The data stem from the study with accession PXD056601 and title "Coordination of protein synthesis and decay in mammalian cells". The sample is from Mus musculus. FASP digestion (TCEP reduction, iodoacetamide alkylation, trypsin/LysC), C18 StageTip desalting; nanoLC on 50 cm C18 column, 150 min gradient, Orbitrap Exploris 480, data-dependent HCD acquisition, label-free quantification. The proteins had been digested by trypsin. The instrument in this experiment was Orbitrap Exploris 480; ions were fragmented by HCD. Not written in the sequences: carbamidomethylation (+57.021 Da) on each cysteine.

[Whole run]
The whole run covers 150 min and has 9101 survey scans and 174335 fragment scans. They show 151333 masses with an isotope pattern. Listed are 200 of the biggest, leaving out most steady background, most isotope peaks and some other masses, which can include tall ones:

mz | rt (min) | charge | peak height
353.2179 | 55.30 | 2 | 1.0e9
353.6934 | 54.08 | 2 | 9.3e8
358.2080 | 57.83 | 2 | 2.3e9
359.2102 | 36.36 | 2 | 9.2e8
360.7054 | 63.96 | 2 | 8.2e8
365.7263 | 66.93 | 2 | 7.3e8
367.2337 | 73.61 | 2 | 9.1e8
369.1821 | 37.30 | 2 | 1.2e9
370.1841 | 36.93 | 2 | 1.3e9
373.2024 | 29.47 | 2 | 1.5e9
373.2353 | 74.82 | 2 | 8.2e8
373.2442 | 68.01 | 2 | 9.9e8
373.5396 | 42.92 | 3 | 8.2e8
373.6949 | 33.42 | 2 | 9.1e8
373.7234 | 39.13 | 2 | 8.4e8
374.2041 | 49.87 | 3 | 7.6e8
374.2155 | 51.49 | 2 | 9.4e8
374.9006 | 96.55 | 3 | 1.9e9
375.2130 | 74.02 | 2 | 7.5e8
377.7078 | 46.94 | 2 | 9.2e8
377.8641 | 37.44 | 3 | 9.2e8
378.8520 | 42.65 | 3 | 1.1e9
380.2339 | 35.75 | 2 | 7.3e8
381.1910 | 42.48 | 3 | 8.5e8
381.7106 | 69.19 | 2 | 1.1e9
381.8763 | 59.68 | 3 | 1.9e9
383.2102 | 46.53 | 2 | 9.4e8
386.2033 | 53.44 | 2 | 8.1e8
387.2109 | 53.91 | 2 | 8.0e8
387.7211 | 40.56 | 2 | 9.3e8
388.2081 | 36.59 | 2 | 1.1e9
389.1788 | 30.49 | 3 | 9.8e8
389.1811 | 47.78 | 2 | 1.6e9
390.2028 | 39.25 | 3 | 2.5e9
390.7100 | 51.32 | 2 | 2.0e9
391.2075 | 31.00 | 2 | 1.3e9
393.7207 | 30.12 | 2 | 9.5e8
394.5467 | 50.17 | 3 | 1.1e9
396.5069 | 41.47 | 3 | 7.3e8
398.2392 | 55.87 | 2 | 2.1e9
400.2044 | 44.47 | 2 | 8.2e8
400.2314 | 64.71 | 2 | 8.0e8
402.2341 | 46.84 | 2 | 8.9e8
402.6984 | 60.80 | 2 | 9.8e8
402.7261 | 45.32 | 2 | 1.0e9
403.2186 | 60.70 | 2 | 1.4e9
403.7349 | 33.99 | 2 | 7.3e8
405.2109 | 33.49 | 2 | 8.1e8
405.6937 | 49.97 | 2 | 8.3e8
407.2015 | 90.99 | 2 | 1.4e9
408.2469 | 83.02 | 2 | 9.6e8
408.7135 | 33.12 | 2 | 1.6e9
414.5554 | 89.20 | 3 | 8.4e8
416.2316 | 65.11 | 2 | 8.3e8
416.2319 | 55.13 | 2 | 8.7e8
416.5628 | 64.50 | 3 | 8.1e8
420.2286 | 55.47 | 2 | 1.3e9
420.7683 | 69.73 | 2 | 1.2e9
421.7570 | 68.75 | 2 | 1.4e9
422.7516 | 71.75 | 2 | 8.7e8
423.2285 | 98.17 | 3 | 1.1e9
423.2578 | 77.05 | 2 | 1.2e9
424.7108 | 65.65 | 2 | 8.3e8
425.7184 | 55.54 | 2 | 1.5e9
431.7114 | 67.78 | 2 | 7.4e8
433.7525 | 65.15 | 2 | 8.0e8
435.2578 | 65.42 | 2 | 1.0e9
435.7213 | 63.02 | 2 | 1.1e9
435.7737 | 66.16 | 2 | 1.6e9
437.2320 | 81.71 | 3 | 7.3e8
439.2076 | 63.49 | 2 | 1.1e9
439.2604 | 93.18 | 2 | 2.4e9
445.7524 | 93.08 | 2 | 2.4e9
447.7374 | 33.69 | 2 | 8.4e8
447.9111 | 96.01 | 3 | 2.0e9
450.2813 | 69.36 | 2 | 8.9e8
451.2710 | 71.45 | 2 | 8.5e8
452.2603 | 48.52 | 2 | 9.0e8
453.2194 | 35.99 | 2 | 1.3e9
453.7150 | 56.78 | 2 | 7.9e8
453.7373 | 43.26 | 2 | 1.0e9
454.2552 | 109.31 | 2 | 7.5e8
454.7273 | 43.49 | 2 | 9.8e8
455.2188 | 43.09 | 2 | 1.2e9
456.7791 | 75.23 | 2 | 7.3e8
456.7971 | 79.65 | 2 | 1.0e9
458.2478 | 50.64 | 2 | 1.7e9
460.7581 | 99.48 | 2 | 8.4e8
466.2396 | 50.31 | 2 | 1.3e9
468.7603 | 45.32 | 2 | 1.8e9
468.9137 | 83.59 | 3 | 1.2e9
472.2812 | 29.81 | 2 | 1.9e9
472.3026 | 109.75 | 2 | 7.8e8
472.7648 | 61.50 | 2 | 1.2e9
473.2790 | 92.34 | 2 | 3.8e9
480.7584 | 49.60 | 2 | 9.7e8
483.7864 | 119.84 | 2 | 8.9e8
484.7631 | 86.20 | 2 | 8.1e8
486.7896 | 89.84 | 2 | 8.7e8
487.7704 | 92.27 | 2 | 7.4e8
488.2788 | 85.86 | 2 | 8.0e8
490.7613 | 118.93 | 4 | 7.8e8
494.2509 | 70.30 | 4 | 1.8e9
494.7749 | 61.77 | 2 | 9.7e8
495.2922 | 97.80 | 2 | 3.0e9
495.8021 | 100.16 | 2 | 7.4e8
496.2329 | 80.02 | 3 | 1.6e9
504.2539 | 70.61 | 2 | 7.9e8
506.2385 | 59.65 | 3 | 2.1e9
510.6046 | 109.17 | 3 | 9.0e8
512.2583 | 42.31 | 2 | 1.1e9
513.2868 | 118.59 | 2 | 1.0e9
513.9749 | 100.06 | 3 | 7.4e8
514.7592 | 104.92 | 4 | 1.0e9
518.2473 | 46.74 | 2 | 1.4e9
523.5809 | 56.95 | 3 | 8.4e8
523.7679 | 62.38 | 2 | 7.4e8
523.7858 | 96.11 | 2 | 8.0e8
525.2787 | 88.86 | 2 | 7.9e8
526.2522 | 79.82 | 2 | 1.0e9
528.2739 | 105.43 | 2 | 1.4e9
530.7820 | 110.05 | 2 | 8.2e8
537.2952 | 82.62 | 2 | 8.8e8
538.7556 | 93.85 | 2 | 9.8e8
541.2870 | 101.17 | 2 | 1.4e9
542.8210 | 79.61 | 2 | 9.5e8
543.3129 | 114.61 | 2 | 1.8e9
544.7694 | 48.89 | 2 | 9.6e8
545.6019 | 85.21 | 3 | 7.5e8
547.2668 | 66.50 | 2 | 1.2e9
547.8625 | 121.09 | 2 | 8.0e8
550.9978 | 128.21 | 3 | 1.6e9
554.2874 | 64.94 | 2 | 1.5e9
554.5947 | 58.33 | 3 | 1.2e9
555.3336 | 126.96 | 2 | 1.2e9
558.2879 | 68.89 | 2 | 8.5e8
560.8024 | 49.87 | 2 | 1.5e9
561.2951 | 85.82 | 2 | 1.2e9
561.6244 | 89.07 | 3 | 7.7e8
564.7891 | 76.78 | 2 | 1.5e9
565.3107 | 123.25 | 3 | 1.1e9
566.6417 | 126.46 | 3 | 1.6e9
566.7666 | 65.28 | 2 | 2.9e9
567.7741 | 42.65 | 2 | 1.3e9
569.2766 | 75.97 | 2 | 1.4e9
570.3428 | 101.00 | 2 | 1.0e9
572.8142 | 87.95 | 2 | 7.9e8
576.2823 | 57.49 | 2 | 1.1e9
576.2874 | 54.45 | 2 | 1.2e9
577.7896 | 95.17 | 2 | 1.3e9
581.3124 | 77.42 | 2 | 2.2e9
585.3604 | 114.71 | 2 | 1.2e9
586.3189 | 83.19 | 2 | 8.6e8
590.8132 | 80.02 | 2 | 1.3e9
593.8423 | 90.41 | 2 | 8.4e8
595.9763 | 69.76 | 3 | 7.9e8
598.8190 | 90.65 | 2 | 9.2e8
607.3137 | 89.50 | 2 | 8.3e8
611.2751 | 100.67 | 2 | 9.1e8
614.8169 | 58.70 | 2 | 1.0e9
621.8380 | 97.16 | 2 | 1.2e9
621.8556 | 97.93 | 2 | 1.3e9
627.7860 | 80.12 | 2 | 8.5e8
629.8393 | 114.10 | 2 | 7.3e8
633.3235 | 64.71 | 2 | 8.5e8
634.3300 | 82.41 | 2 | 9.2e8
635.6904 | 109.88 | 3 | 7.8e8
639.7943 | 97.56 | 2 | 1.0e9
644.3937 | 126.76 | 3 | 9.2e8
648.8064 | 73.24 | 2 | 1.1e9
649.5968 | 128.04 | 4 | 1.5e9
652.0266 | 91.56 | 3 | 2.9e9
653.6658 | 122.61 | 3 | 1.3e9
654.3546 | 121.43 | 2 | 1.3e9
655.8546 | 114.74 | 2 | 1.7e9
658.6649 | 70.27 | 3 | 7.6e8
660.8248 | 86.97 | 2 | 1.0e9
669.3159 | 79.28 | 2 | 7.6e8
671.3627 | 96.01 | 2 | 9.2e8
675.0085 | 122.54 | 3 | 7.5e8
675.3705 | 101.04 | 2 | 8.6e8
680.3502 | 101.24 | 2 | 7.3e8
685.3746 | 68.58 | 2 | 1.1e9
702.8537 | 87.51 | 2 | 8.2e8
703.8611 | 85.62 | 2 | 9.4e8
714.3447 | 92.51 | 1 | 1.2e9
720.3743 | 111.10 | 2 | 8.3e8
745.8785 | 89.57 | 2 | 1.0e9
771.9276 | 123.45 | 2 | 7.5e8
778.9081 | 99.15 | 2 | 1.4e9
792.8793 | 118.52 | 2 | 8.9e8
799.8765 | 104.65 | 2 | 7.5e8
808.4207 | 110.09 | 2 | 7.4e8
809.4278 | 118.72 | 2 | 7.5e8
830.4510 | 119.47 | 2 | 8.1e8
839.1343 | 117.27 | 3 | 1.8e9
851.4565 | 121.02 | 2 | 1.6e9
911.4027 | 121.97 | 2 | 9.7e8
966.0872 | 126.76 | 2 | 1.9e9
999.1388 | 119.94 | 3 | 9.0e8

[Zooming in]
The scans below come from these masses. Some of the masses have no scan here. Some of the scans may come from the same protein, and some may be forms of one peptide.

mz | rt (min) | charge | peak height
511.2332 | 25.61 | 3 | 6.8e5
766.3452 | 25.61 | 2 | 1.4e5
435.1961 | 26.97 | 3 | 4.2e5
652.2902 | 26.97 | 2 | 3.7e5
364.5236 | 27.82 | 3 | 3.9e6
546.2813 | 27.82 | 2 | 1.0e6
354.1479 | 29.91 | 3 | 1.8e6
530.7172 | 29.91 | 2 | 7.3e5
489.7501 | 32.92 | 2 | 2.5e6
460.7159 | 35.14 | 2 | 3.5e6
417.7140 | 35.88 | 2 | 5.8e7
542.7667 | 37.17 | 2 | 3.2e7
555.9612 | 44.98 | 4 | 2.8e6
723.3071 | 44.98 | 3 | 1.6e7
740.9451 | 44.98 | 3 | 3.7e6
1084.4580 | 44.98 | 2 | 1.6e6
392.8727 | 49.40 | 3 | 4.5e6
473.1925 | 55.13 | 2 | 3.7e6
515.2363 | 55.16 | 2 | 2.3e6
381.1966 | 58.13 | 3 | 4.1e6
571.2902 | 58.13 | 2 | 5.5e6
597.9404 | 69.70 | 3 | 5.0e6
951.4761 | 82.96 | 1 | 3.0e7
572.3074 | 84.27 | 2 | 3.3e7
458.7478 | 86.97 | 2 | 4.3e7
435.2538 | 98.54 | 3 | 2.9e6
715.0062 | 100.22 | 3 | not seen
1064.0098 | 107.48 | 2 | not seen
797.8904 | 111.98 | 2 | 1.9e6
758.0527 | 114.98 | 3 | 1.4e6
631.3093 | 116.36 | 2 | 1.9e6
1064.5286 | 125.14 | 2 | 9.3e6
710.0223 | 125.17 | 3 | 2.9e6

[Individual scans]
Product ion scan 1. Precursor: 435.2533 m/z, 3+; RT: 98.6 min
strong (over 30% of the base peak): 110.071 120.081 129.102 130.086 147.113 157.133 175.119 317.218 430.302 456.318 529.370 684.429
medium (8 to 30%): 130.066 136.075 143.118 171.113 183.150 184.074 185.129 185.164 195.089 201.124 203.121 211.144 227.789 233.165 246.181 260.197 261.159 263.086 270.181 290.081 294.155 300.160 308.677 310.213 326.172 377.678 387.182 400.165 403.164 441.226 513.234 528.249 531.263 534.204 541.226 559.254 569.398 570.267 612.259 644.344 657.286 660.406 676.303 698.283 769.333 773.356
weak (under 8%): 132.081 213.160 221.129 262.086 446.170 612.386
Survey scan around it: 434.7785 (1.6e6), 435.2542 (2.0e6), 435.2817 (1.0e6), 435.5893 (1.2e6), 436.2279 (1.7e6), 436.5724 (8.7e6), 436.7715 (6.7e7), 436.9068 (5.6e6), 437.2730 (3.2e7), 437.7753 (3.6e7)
Suggested sequence: LKCELMVLGLK
Probability correct: 99%
Lower-ranked matches: none
From: Splicing regulator SDE2 (Sde2, Q8K1J5)
Fragment matches: 147.113 y1, 260.197 y2, 317.218 y3, 430.302 y4, 529.370 y5, 660.406 y6, 531.263 b4, 644.344 b5, 129.102 y1-18, 130.086 y1-17, 270.181 VLG internal, 403.164 CEL internal, 534.204 CELM internal

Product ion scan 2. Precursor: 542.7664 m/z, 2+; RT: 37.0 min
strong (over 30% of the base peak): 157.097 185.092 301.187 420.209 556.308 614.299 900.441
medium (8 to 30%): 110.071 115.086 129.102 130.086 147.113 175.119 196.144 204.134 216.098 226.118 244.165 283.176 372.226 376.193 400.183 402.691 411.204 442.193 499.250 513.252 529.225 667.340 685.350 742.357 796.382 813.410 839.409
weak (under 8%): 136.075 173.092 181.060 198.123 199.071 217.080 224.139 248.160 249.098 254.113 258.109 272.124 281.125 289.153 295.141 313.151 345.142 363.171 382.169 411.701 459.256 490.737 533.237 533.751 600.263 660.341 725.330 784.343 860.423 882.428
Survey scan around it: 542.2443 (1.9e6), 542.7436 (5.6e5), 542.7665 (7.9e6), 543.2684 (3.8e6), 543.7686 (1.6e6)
Suggested sequence: SPSQEPSAPGK
Probability correct: 99%
Lower-ranked matches: none
From: Eukaryotic translation initiation factor 3 subunit B (Eif3b, Q8JZQ9)
Fragment matches: 147.113 y1, 204.134 y2, 301.187 y3, 372.226 y4, 459.256 y5, 556.308 y6, 685.350 y7, 813.410 y8, 900.441 y9, 499.250 y10^2, 185.092 b2, 272.124 b3, 400.183 b4, 529.225 b5, 784.343 b8, 129.102 y1-18, 130.086 y1-17, 283.176 y3-18, 667.340 y7-18, 796.382 y8-17, 882.428 y9-18, 490.737 y10-17^2, 254.113 b3-18, 382.169 b4-18, 157.097 a2, 216.098 SQ internal, 226.118 APG internal, 258.109 QE internal, 295.141 PSQ-18 internal, 313.151 PSQ internal, 345.142 SQE internal, 442.193 PSQE internal

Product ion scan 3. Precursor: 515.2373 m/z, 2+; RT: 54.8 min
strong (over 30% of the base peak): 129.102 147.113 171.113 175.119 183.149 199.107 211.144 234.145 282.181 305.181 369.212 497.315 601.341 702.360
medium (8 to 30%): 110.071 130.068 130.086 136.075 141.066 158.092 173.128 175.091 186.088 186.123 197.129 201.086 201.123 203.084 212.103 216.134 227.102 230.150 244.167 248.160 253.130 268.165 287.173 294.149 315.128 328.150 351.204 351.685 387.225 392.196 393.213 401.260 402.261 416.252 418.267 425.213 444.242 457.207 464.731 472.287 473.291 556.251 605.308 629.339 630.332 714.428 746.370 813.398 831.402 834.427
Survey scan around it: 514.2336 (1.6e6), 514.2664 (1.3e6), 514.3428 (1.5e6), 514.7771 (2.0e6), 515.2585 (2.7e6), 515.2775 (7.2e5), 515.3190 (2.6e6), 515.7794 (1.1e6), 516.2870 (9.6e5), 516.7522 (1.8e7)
Suggested sequence: MAQELYM[Oxidation]K
Probability correct: 90%
Lower-ranked matches: none
From: Eukaryotic translation initiation factor 3 subunit B (Eif3b, Q8JZQ9)
Fragment matches: 147.113 y1, 294.149 y2, 457.207 y3, 203.084 b2, 129.102 y1-18, 130.086 y1-17, 230.150 y2-64, 393.213 y3-64, 556.251 b5-17, 175.091 a2, 136.075 Imm-Y
Probably mixed in: TPEPNVNMK (2+), giving 199.107 b2, 328.150 b3, 392.196 y3, 605.308 y5, 702.360 y6, 831.402 y7

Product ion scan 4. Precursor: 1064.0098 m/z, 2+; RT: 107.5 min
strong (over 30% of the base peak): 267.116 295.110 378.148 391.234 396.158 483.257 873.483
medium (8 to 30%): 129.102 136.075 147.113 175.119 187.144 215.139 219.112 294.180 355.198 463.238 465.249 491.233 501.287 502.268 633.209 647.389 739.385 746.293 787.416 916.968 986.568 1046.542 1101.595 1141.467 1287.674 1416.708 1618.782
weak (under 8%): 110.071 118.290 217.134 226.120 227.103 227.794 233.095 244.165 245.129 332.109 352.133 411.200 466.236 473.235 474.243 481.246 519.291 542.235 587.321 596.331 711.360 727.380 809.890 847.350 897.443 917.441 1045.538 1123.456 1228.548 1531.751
Suggested sequence: YMTISDEWDIPEKQPFK
Probability correct: 99%
Lower-ranked matches: none
From: Eukaryotic translation initiation factor 3 subunit B (Eif3b, Q8JZQ9)
Fragment matches: 147.113 y1, 294.180 y2, 391.234 y3, 519.291 y4, 647.389 y5, 873.483 y7, 986.568 y8, 1101.595 y9, 1287.674 y10, 1416.708 y11, 1531.751 y12, 1618.782 y13, 809.890 y13^2, 916.968 y15^2, 295.110 b2, 396.158 b3, 1141.467 b9, 129.102 y1-18, 502.268 y4-17, 378.148 b3-18, 491.233 b4-18, 1123.456 b9-18, 267.116 a2, 187.144 TI-28 internal, 215.139 TI internal, 217.134 PF-28 internal, 226.120 QP internal, 227.103 PE internal, 233.095 MT internal, 245.129 PF internal, 332.109 SDE internal, 355.198 PEK internal, 483.257 PEKQ internal, 727.380 PEKQPF internal, 136.075 Imm-Y

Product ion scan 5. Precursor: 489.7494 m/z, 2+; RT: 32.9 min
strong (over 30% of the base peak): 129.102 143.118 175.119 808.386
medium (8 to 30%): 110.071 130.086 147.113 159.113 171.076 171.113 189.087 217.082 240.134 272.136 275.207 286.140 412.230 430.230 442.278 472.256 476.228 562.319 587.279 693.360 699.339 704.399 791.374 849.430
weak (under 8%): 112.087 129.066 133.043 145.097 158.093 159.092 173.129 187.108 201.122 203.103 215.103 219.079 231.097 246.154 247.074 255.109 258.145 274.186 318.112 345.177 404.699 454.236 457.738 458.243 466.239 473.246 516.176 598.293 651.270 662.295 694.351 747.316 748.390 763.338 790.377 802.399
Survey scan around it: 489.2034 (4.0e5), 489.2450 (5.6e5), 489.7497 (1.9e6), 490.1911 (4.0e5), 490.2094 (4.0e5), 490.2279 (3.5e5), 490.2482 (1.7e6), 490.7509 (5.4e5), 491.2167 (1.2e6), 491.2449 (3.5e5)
Suggested sequence: AVDMASEKK
Probability correct: 99%
Lower-ranked matches: none
From: SAP domain-containing ribonucleoprotein (Sarnp, Q9D1J3)
Fragment matches: 147.113 y1, 275.207 y2, 562.319 y5, 693.360 y6, 808.386 y7, 404.699 y7^2, 454.236 y8^2, 171.113 b2, 286.140 b3, 129.102 y1-18, 130.086 y1-17, 790.377 y7-18, 143.118 a2, 258.145 a3, 187.108 VD-28 internal, 189.087 SE-28 internal, 215.103 VD internal, 217.082 SE internal, 219.079 DM-28 internal, 247.074 DM internal, 318.112 DMA internal, 345.177 SEK internal

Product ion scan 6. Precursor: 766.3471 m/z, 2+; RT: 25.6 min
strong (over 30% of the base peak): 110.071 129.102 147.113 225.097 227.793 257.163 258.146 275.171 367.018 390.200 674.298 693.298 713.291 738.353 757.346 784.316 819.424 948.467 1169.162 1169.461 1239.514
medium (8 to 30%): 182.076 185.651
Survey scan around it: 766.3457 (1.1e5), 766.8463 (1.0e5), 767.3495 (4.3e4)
Suggested sequence: ETESHEATEKDQK
Probability correct: 99%
Lower-ranked matches: none
From: Splicing regulator SDE2 (Sde2, Q8K1J5)
Fragment matches: 147.113 y1, 275.171 y2, 390.200 y3, 819.424 y7, 948.467 y8, 784.316 b7, 693.298 b12^2, 129.102 y1-18, 257.163 y2-18, 258.146 y2-17, 1239.514 b11-18, 757.346 p-18^2, 225.097 SH internal, 110.071 Imm-H

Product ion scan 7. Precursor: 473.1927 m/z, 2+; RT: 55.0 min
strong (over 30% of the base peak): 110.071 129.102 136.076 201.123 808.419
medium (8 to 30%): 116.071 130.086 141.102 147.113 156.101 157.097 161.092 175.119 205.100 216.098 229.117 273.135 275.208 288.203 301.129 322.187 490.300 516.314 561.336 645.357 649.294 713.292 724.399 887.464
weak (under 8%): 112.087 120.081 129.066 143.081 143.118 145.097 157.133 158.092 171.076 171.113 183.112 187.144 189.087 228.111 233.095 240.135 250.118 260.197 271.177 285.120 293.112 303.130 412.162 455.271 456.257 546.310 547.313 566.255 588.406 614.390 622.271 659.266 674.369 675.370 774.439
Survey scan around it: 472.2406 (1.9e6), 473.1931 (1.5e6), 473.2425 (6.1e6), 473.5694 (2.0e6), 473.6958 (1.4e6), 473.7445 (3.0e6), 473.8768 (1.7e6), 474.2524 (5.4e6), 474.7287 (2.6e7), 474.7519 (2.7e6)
Suggested sequence: TMM[Oxidation]EDFR
Probability correct: 90%
Lower-ranked matches: none
From: Eukaryotic translation initiation factor 3 subunit B (Eif3b, Q8JZQ9)
Fragment matches: 175.119 y1, 322.187 y2, 566.255 y4, 713.292 y5, 233.095 b2, 158.092 y1-17, 649.294 y5-64, 205.100 a2, 112.087 Imm-R-17, 120.081 Imm-F
Probably mixed in: DISTNYYASQKK (3+), giving 147.113 y1, 229.117 b2, 275.208 y2, 490.300 y4, 561.336 y5, 724.399 y6, 887.464 y7

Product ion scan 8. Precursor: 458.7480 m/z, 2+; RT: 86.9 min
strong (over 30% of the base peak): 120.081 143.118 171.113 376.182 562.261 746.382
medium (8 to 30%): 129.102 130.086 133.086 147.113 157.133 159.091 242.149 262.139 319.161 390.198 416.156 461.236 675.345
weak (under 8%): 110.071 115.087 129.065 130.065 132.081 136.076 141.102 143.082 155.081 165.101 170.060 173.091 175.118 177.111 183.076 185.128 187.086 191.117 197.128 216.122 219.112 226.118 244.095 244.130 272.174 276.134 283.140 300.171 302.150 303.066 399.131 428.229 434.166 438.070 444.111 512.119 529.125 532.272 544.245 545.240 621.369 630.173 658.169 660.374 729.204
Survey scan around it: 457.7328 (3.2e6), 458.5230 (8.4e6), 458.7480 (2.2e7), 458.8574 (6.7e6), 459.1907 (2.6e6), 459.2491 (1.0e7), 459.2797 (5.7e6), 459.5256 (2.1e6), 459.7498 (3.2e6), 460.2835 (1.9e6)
Suggested sequence: GIALWGGDK
Probability correct: 99%
Lower-ranked matches: none
From: Eukaryotic translation initiation factor 3 subunit B (Eif3b, Q8JZQ9)
Fragment matches: 147.113 y1, 262.139 y2, 319.161 y3, 376.182 y4, 562.261 y5, 675.345 y6, 746.382 y7, 171.113 b2, 242.149 b3, 129.102 y1-18, 130.086 y1-17, 244.130 y2-18, 544.245 y5-18, 545.240 y5-17, 143.118 a2, 157.133 IA-28 internal, 185.128 IA internal, 272.174 LW-28 internal, 300.171 LW internal, 416.156 WGGD internal, 428.229 ALWG internal, 159.091 Imm-W

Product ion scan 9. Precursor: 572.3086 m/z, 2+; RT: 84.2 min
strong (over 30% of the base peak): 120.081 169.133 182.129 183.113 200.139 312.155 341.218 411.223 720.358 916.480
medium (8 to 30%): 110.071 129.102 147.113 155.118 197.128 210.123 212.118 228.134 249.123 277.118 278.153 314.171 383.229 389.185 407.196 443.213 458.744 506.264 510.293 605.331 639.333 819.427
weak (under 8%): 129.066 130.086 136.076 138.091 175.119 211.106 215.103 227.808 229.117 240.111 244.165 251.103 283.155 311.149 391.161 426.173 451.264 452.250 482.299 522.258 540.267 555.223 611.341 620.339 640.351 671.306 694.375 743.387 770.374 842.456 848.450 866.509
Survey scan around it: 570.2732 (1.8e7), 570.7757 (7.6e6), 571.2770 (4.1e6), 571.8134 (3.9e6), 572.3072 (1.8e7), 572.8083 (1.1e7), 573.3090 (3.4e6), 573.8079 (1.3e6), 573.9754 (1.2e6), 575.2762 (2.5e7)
Suggested sequence: QVPVDVVEMK
Probability correct: 99%
Lower-ranked matches: none
From: Eukaryotic translation initiation factor 3 subunit B (Eif3b, Q8JZQ9)
Fragment matches: 147.113 y1, 278.153 y2, 407.196 y3, 506.264 y4, 605.331 y5, 720.358 y6, 819.427 y7, 916.480 y8, 458.744 y8^2, 228.134 b2, 129.102 y1-18, 130.086 y1-17, 389.185 y3-18, 210.123 b2-18, 211.106 b2-17, 522.258 b5-17, 620.339 b6-18, 848.450 b8-18, 200.139 a2, 169.133 VP-28 internal, 197.128 VP internal, 215.103 VD internal, 229.117 VE internal, 312.155 PVD internal, 314.171 VDV internal, 411.223 VPVD internal, 443.213 DVVE internal, 510.293 PVDVV internal, 639.333 PVDVVE internal

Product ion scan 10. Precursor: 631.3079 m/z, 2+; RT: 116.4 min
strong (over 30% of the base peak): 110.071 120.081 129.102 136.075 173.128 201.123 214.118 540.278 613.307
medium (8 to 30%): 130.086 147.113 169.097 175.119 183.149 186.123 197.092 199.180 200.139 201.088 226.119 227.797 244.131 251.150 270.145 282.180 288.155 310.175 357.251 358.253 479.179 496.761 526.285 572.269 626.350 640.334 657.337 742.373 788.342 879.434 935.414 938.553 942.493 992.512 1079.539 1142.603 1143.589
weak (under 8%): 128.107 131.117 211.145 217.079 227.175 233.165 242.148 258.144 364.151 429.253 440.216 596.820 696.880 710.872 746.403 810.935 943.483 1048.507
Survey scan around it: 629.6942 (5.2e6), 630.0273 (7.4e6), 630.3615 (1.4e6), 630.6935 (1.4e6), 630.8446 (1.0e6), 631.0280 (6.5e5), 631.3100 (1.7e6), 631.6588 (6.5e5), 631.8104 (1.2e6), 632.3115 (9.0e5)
Suggested sequence: VNLFTDFDKY
Probability correct: 85%
Lower-ranked matches: none
From: Eukaryotic translation initiation factor 3 subunit B (Eif3b, Q8JZQ9)
Fragment matches: 310.175 y2, 572.269 y4, 788.342 y6, 935.414 y7, 1048.507 y8, 214.118 b2, 197.092 b2-17, 186.123 a2, 120.081 Imm-F, 136.075 Imm-Y

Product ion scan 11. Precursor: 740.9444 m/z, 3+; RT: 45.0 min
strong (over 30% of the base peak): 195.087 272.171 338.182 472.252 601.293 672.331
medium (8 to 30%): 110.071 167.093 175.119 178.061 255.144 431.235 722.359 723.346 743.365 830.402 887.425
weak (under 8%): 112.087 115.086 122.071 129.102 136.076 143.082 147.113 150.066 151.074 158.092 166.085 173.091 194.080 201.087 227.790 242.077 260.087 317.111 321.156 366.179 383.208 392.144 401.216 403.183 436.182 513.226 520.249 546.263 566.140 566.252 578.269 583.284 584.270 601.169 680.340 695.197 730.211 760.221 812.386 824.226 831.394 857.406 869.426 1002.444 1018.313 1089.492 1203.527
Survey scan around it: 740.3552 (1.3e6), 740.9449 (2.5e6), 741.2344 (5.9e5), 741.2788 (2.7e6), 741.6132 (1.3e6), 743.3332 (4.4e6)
Suggested sequence: GHPSAGAEEEGGSDGSAAEAEPR + an iron(III) ion in place of three protons (+52.911 Da) (site open)
Probability correct: 90%
Lower-ranked matches: none
From: Eukaryotic translation initiation factor 3 subunit B (Eif3b, Q8JZQ9)
Fragment matches: 175.119 y1, 272.171 y2, 401.216 y3, 472.252 y4, 601.293 y5, 672.331 y6, 743.365 y7, 830.402 y8, 887.425 y9, 1002.444 y10, 1089.492 y11, 1203.527 y13, 195.087 b2, 578.269 b7, 760.221 b8, 1018.313 b10, 158.092 y1-17, 255.144 y2-17, 383.208 y3-18, 583.284 y5-18, 584.270 y5-17, 812.386 y8-18, 167.093 a2, 115.086 AA-28 internal, 143.082 AA internal, 173.091 AE-28 internal, 201.087 AE internal, 242.077 GSD-18 internal, 260.087 GSD internal, 317.111 GGSD internal, 566.140 PSAGAE[Cation:Fe] internal, 110.071 Imm-H, 112.087 Imm-R-17

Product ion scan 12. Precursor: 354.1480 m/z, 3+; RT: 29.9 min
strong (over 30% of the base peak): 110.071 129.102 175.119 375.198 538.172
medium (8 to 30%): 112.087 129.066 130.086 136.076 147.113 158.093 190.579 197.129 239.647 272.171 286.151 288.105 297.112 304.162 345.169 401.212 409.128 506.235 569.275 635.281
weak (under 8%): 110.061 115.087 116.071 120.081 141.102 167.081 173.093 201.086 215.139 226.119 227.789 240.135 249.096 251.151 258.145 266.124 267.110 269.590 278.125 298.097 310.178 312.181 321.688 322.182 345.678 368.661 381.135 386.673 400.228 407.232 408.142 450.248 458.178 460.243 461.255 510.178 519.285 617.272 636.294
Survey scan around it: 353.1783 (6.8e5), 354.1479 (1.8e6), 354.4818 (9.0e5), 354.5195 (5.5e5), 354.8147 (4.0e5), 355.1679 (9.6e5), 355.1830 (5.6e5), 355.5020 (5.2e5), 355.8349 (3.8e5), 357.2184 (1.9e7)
Suggested sequence: QCHEMAER
Probability correct: 99%
Lower-ranked matches: none
From: Splicing regulator SDE2 (Sde2, Q8K1J5)
Fragment matches: 175.119 y1, 304.162 y2, 375.198 y3, 506.235 y4, 635.281 y5, 386.673 y6^2, 158.093 y1-17, 286.151 y2-18, 617.272 y5-18, 458.178 y7-17^2, 408.142 b3-18, 409.128 b3-17, 538.172 b4-17, 269.590 b4-17^2, 173.093 AE-28 internal, 201.086 AE internal, 249.096 HE-18 internal, 267.110 HE internal, 298.097 CH internal, 110.071 Imm-H, 112.087 Imm-R-17

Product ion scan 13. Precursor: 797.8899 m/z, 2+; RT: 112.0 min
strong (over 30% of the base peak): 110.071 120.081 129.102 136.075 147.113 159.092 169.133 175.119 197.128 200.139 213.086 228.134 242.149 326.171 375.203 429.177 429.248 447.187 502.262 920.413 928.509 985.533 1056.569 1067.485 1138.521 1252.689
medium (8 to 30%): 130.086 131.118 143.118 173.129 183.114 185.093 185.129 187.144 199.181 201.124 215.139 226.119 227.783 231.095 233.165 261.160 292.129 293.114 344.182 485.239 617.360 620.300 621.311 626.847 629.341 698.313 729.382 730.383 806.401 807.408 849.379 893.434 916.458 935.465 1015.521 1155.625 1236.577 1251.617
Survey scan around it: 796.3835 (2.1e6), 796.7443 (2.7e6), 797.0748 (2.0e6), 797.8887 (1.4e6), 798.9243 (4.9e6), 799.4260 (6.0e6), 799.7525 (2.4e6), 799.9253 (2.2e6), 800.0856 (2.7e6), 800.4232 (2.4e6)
Suggested sequence: ETIIAFAW[Dioxidation]EPNGSK
Probability correct: 90%
Lower-ranked matches: none
From: Eukaryotic translation initiation factor 3 subunit B (Eif3b, Q8JZQ9)
Fragment matches: 147.113 y1, 502.262 y5, 849.379 y7, 920.413 y8, 1067.485 y9, 1138.521 y10, 1251.617 y11, 231.095 b2, 344.182 b3, 129.102 y1-18, 130.086 y1-17, 485.239 y5-17, 213.086 b2-18, 326.171 b3-18, 120.081 Imm-F, 159.092 Imm-W

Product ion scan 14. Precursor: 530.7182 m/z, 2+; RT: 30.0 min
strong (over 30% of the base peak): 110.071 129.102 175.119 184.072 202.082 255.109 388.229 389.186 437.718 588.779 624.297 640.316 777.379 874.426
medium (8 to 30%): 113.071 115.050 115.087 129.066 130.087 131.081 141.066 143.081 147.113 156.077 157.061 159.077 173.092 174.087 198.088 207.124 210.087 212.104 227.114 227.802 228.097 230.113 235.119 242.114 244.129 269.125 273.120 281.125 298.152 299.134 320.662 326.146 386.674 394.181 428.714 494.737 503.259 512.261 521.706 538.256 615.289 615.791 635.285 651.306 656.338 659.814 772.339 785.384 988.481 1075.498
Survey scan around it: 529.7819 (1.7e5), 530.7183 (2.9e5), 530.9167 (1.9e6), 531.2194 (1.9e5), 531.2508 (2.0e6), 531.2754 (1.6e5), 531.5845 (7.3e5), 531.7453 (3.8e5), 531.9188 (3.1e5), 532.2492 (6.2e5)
Same neutral mass as scan 12, at another charge and at about the same time. Shared peaks include scan 12's y1, y5 and y6^2.
Suggested sequence: QCHEMAER
Probability correct: 90%
Lower-ranked matches: none
From: Splicing regulator SDE2 (Sde2, Q8K1J5)
Fragment matches: 175.119 y1, 635.285 y5, 772.339 y6, 386.674 y6^2, 521.706 p-18^2, 110.071 Imm-H
Probably mixed in: GGSAAATSNPHHDNVR (3+), giving 115.050 b2, 202.082 b3, 273.120 b4, 388.229 y3, 503.259 y4, 640.316 y5, 777.379 y6, 874.426 y7, 1075.498 y9

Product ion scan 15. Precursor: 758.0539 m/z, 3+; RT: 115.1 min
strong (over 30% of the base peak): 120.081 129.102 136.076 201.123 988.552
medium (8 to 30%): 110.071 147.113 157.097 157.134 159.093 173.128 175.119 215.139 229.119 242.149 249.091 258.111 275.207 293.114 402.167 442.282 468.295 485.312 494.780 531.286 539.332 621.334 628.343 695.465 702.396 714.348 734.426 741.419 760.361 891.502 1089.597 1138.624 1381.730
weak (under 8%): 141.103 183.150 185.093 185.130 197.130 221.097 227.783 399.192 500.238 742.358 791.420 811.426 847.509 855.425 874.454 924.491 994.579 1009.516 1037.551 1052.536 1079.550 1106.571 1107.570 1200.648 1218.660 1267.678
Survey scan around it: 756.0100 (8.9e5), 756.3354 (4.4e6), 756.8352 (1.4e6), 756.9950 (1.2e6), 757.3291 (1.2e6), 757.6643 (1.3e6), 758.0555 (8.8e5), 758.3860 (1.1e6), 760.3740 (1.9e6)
Suggested sequence: M[Oxidation]TLDTLSIYETPSMGLLDKK
Probability correct: 90%
Lower-ranked matches: none
From: Eukaryotic translation initiation factor 3 subunit B (Eif3b, Q8JZQ9)
Fragment matches: 147.113 y1, 275.207 y2, 891.502 y8, 988.552 y9, 494.780 y9^2, 1089.597 y10, 1218.660 y11, 1381.730 y12, 791.420 y14^2, 249.091 b2, 129.102 y1-18, 485.312 y4-18, 874.454 y8-17, 1200.648 y11-18, 185.093 b2-64, 760.361 b7-18, 221.097 a2, 136.076 Imm-Y

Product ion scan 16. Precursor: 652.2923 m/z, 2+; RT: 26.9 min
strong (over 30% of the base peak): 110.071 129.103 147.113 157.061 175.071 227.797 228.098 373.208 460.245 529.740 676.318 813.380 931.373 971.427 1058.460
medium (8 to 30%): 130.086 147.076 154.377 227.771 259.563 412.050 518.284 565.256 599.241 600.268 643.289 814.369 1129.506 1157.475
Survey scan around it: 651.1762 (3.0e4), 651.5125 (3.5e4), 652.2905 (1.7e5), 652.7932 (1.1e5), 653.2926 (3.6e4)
Suggested sequence: SSASGTHSESPEK
Probability correct: 99%
Lower-ranked matches: none
From: Splicing regulator SDE2 (Sde2, Q8K1J5)
Fragment matches: 147.113 y1, 373.208 y3, 460.245 y4, 676.318 y6, 813.380 y7, 971.427 y9, 1058.460 y10, 529.740 y10^2, 1129.506 y11, 565.256 y11^2, 175.071 b2, 931.373 b10, 1157.475 b12, 129.103 y1-18, 130.086 y1-17, 600.268 y12-17^2, 157.061 b2-18, 228.098 b3-18, 147.076 a2, 643.289 p-18^2, 110.071 Imm-H

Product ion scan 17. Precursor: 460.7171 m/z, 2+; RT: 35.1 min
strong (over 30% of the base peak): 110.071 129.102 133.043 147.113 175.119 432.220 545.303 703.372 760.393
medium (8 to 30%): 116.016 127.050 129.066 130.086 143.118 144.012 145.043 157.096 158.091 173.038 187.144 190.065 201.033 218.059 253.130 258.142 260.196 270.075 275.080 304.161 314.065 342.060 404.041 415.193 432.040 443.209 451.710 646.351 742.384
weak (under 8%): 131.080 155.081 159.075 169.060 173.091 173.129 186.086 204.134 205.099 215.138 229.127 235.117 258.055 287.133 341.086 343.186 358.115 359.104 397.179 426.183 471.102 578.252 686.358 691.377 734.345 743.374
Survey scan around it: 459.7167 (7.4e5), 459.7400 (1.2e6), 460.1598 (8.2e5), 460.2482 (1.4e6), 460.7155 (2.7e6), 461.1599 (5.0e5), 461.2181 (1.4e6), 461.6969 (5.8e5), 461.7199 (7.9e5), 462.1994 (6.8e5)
Suggested sequence: CGGTLQER
Probability correct: 99%
Lower-ranked matches: none
From: Splicing regulator SDE2 (Sde2, Q8K1J5)
Fragment matches: 175.119 y1, 304.161 y2, 432.220 y3, 545.303 y4, 646.351 y5, 703.372 y6, 760.393 y7, 218.059 b2, 275.080 b3, 158.091 y1-17, 287.133 y2-17, 415.193 y3-17, 343.186 y6-18^2, 742.384 y7-18, 743.374 y7-17, 358.115 b4-18, 133.043 a1, 190.065 a2, 451.710 p-18^2, 131.080 GT-28 internal, 159.075 GT internal, 187.144 TL-28 internal, 215.138 TL internal

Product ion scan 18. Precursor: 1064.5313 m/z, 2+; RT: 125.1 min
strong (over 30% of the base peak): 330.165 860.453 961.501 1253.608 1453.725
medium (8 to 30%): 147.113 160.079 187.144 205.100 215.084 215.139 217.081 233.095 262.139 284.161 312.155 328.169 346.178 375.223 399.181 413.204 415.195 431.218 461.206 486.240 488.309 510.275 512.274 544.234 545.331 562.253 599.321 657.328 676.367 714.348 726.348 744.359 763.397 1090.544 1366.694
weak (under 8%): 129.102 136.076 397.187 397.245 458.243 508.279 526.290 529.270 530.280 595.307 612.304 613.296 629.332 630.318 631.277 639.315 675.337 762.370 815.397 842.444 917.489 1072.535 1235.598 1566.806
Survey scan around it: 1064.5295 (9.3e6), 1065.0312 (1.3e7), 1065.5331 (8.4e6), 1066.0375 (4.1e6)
Suggested sequence: MTLDTLSIYETPSMGLLDK
Probability correct: 99%
Lower-ranked matches: none
From: Eukaryotic translation initiation factor 3 subunit B (Eif3b, Q8JZQ9)
Fragment matches: 147.113 y1, 262.139 y2, 375.223 y3, 488.309 y4, 545.331 y5, 676.367 y6, 763.397 y7, 860.453 y8, 961.501 y9, 1090.544 y10, 1253.608 y11, 1366.694 y12, 1453.725 y13, 1566.806 y14, 233.095 b2, 346.178 b3, 461.206 b4, 562.253 b5, 675.337 b6, 762.370 b7, 129.102 y1-18, 842.444 y8-18, 1072.535 y10-18, 1235.598 y11-18, 215.084 b2-18, 328.169 b3-18, 657.328 b6-18, 744.359 b7-18, 205.100 a2, 187.144 TL-28 internal, 215.139 TL internal, 217.081 DT internal, 312.155 TLD-18 internal, 330.165 TLD internal, 486.240 PSMGL internal, 599.321 PSMGLL internal, 136.076 Imm-Y

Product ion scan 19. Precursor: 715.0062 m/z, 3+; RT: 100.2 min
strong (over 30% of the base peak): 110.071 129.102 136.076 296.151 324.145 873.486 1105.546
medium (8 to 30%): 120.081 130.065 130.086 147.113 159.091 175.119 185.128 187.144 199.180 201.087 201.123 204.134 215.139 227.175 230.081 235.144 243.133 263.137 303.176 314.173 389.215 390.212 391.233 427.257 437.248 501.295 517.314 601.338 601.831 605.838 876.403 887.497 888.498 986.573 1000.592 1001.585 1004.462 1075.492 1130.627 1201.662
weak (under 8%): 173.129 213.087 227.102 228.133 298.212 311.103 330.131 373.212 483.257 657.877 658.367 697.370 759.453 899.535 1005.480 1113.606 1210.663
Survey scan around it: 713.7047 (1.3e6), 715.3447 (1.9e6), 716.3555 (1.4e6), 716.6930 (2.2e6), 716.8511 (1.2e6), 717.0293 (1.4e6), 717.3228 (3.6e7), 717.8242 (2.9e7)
Compared with scan 4, this peptide measures about 15.99 Da heavier. Shared peaks include scan 4's y1, y3, y7 and y8. Moved by the same mass: scan 4's b2 to 311.103.
Suggested sequence: YM[Oxidation]TISDEWDIPEKQPFK
Probability correct: 90%
Lower-ranked matches: none
From: Eukaryotic translation initiation factor 3 subunit B (Eif3b, Q8JZQ9)
Fragment matches: 147.113 y1, 391.233 y3, 873.486 y7, 437.248 y7^2, 986.573 y8, 311.103 b2, 129.102 y1-18, 130.086 y1-17, 120.081 Imm-F, 136.076 Imm-Y, 159.091 Imm-W

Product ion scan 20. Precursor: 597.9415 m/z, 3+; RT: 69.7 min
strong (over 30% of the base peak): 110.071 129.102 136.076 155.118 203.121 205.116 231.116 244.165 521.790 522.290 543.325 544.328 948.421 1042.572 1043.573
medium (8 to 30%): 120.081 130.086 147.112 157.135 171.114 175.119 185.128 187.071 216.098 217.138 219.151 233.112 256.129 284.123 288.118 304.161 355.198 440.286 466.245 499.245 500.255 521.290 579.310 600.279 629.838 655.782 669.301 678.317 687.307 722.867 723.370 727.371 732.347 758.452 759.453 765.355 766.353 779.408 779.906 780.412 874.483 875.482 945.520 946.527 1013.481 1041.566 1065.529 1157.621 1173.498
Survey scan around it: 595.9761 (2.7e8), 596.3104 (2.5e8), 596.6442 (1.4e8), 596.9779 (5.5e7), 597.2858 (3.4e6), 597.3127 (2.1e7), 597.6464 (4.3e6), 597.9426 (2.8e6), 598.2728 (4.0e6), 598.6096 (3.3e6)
Suggested sequence: LAEPAHCFTSPDYQR
Probability correct: 99%
Lower-ranked matches: none
From: Splicing regulator SDE2 (Sde2, Q8K1J5)
Fragment matches: 175.119 y1, 466.245 y3, 678.317 y5, 765.355 y6, 1013.481 y8, 1173.498 y9, 655.782 y10^2, 185.128 b2, 157.135 a2, 110.071 Imm-H, 120.081 Imm-F, 136.076 Imm-Y

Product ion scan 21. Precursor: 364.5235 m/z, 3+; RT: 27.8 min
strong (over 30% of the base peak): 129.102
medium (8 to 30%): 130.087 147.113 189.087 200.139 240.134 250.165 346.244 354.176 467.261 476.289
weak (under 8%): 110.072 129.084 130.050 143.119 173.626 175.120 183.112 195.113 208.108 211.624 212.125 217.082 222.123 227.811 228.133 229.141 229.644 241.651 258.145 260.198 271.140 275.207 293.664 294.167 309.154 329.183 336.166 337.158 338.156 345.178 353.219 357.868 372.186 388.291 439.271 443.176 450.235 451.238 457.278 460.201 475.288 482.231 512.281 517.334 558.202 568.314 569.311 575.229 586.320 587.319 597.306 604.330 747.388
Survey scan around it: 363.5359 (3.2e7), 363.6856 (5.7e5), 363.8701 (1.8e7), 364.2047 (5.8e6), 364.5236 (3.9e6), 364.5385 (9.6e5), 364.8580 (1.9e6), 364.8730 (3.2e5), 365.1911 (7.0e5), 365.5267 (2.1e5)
Suggested sequence: KSEDDEKLK
Probability correct: 99%
Lower-ranked matches: none
From: SAP domain-containing ribonucleoprotein (Sarnp, Q9D1J3)
Fragment matches: 147.113 y1, 260.198 y2, 388.291 y3, 517.334 y4, 747.388 y6, 482.231 y8^2, 345.178 b3, 460.201 b4, 575.229 b5, 129.102 y1-18, 130.087 y1-17, 250.165 y4-18^2, 443.176 b4-17, 558.202 b5-17
Probably mixed in: EKNLEEAKK (3+), giving 258.145 b2, 275.207 y2, 346.244 y3, 372.186 b3, 475.288 y4, 604.330 y5

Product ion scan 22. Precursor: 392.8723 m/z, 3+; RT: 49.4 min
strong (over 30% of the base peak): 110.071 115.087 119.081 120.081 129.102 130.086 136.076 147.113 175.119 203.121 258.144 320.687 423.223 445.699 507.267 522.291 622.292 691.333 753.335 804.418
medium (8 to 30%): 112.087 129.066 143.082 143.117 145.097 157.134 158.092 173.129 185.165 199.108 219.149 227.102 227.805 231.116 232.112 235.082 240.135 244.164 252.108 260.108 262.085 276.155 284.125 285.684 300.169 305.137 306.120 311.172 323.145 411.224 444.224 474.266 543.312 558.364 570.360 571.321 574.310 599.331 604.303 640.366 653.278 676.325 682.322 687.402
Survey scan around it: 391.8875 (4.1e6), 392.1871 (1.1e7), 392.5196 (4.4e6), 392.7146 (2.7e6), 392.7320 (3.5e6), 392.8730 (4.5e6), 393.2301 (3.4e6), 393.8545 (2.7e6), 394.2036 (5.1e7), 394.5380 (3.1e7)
Suggested sequence: AAMVLSGEDRK
Probability correct: 99%
Lower-ranked matches: none
From: Splicing regulator SDE2 (Sde2, Q8K1J5)
Fragment matches: 147.113 y1, 604.303 y5, 691.333 y6, 804.418 y7, 143.082 b2, 129.102 y1-18, 130.086 y1-17, 115.087 a2, 112.087 Imm-R-17

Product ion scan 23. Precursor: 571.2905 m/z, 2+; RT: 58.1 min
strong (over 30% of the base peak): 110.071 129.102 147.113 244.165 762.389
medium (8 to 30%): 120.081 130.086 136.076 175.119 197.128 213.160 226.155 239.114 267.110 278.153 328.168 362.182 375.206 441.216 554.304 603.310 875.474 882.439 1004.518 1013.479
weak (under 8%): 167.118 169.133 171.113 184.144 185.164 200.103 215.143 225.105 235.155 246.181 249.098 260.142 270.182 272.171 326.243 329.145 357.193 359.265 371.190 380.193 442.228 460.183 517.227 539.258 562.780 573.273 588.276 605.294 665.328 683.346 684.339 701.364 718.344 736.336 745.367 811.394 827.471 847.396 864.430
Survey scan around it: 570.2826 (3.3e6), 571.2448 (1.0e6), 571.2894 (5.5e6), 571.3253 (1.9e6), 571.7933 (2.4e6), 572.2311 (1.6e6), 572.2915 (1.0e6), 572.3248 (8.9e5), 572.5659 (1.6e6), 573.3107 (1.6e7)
Suggested sequence: KMAQELYMK
Probability correct: 99%
Lower-ranked matches: none
From: Eukaryotic translation initiation factor 3 subunit B (Eif3b, Q8JZQ9)
Fragment matches: 147.113 y1, 278.153 y2, 441.216 y3, 554.304 y4, 683.346 y5, 811.394 y6, 882.439 y7, 1013.479 y8, 260.142 b2, 588.276 b5, 701.364 b6, 864.430 b7, 129.102 y1-18, 130.086 y1-17, 665.328 y5-18, 684.339 b6-17, 847.396 b7-17, 562.780 p-17^2, 329.145 AQE internal, 371.190 QEL internal, 442.228 AQEL internal, 460.183 MAQE internal, 136.076 Imm-Y

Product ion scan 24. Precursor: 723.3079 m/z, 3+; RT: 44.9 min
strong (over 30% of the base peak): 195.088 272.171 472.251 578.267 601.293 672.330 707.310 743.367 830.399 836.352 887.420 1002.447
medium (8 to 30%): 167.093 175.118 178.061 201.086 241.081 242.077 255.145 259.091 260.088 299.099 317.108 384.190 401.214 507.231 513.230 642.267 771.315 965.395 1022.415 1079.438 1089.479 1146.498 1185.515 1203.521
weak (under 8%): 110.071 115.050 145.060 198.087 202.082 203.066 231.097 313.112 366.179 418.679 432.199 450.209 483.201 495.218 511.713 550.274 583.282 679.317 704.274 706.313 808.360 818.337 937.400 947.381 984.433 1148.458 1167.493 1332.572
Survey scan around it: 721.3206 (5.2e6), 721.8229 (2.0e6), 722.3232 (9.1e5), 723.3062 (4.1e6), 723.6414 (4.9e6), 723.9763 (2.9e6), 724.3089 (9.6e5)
Relative to scan 11, this peptide measures about 52.91 Da lighter. The peaks in common include that scan's y5, y6, y7, y8, y9, y10, y11 and y13. Moved by the same mass: scan 11's b8 to 707.310, b10 to 965.395.
Suggested sequence: GHPSAGAEEEGGSDGSAAEAEPR
Probability correct: 99%
Lower-ranked matches: none
From: Eukaryotic translation initiation factor 3 subunit B (Eif3b, Q8JZQ9)
Fragment matches: 175.118 y1, 272.171 y2, 401.214 y3, 472.251 y4, 601.293 y5, 672.330 y6, 743.367 y7, 830.399 y8, 887.420 y9, 1002.447 y10, 1089.479 y11, 1146.498 y12, 1203.521 y13, 1332.572 y14, 195.088 b2, 450.209 b5, 507.231 b6, 578.267 b7, 707.310 b8, 836.352 b9, 418.679 b9^2, 965.395 b10, 483.201 b10^2, 1022.415 b11, 511.713 b11^2, 1079.438 b12, 255.145 y2-17, 384.190 y3-17, 583.282 y5-18, 984.433 y10-18, 1185.515 y13-18, 432.199 b5-18, 818.337 b9-18, 947.381 b10-18, 1148.458 b13-18, 704.274 b16-18^2, 167.093 a2, 550.274 a7, 679.317 a8, 808.360 a9, 937.400 a10, 115.050 GG internal, 145.060 GS internal, 201.086 AE internal, 202.082 GGS internal, 203.066 SD internal, 231.097 EE-28 internal, 241.081 EE-18 internal, 242.077 GSD-18 internal, 259.091 EE internal, 260.088 GSD internal, 317.108 GGSD internal, 513.230 PSAGAE internal, 110.071 Imm-H

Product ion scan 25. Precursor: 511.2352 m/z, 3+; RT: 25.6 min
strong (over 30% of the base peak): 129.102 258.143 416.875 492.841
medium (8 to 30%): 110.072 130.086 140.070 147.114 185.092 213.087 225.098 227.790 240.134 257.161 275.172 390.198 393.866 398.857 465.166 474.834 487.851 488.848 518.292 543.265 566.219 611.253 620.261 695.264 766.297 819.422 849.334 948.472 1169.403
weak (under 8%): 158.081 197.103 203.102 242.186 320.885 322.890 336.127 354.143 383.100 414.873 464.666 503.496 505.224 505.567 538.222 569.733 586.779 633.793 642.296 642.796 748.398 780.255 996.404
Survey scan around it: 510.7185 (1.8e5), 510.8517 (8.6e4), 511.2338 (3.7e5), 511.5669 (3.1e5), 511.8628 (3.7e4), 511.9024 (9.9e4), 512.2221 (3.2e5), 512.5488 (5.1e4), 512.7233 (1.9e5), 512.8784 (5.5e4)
The same neutral mass as scan 6, at another charge and at about the same time. Recurring here: that scan's y1, y2, y3, y7 and y8.
Suggested sequence: ETESHEATEKDQK
Probability correct: 99%
Lower-ranked matches: none
From: Splicing regulator SDE2 (Sde2, Q8K1J5)
Fragment matches: 147.114 y1, 275.172 y2, 390.198 y3, 518.292 y4, 748.398 y6, 819.422 y7, 948.472 y8, 543.265 y9^2, 586.779 y10^2, 129.102 y1-18, 130.086 y1-17, 257.161 y2-18, 258.143 y2-17, 642.296 y11-18^2, 642.796 y11-17^2, 213.087 b2-18, 566.219 b5-18, 695.264 b6-18, 766.297 b7-18, 996.404 b9-18, 620.261 b11-18^2, 203.102 a2, 505.224 p-18^3, 505.567 p-17^3, 354.143 ESH internal, 110.072 Imm-H

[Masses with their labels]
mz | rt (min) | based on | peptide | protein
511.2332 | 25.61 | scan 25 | ETESHEATEKDQK | Sde2
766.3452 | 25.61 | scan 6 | ETESHEATEKDQK | Sde2
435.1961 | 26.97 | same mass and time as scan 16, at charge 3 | SSASGTHSESPEK | Sde2
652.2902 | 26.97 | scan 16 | SSASGTHSESPEK | Sde2
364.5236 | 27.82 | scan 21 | KSEDDEKLK | Sarnp
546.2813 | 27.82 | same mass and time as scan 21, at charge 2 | KSEDDEKLK | Sarnp
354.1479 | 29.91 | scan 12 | QCHEMAER | Sde2
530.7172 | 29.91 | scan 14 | QCHEMAER | Sde2
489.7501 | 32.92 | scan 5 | AVDMASEKK | Sarnp
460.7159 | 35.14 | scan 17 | CGGTLQER | Sde2
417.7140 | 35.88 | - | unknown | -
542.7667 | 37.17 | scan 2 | SPSQEPSAPGK | Eif3b
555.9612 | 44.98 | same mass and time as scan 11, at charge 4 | GHPSAGAEEEGGSDGSAAEAEPR, carrying an iron(III) ion in place of three protons (+52.911 Da) at an undetermined site | Eif3b
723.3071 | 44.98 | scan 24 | GHPSAGAEEEGGSDGSAAEAEPR | Eif3b
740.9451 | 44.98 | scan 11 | GHPSAGAEEEGGSDGSAAEAEPR with an iron(III) ion in place of three protons (+52.911 Da); the site is not settled | Eif3b
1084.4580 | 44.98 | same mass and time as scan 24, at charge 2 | GHPSAGAEEEGGSDGSAAEAEPR | Eif3b
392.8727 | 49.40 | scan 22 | AAMVLSGEDRK | Sde2
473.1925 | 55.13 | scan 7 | TMM[Oxidation]EDFR | Eif3b
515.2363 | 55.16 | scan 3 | MAQELYM[Oxidation]K | Eif3b
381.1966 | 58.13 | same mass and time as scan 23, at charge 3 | KMAQELYMK | Eif3b
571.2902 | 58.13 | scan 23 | KMAQELYMK | Eif3b
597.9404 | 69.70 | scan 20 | LAEPAHCFTSPDYQR | Sde2
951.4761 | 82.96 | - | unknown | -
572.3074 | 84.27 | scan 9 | QVPVDVVEMK | Eif3b
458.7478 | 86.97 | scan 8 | GIALWGGDK | Eif3b
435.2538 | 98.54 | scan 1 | LKCELMVLGLK | Sde2
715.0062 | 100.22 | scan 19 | YM[Oxidation]TISDEWDIPEKQPFK | Eif3b
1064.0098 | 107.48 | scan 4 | YMTISDEWDIPEKQPFK | Eif3b
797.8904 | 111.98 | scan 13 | ETIIAFAW[Dioxidation]EPNGSK | Eif3b
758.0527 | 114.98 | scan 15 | M[Oxidation]TLDTLSIYETPSMGLLDKK | Eif3b
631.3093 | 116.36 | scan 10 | VNLFTDFDKY | Eif3b
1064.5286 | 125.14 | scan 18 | MTLDTLSIYETPSMGLLDK | Eif3b
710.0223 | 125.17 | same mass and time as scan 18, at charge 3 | MTLDTLSIYETPSMGLLDK | Eif3b

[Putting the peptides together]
- Scans 1, 6, 12, 14, 16, 17, 20, 22 and 25: 7 peptides of Splicing regulator SDE2 (Sde2, Q8K1J5). These scans cover residues 144-166, 272-284, 329-341, 350-360 and 401-419 of its 448 residues.
- Scans 2, 3, 4, 7, 8, 9, 10, 11, 13, 15, 18, 19, 23 and 24: 12 peptides of Eukaryotic translation initiation factor 3 subunit B (Eif3b, Q8JZQ9). These scans cover residues 88-98, 108-130, 252-277, 345-353, 430-449, 542-565, 741-747 and 751-759 of its 803 residues.
- Scans 5 and 21: 2 peptides of SAP domain-containing ribonucleoprotein (Sarnp, Q9D1J3). These scans cover residues 81-89 and 167-175 of its 210 residues.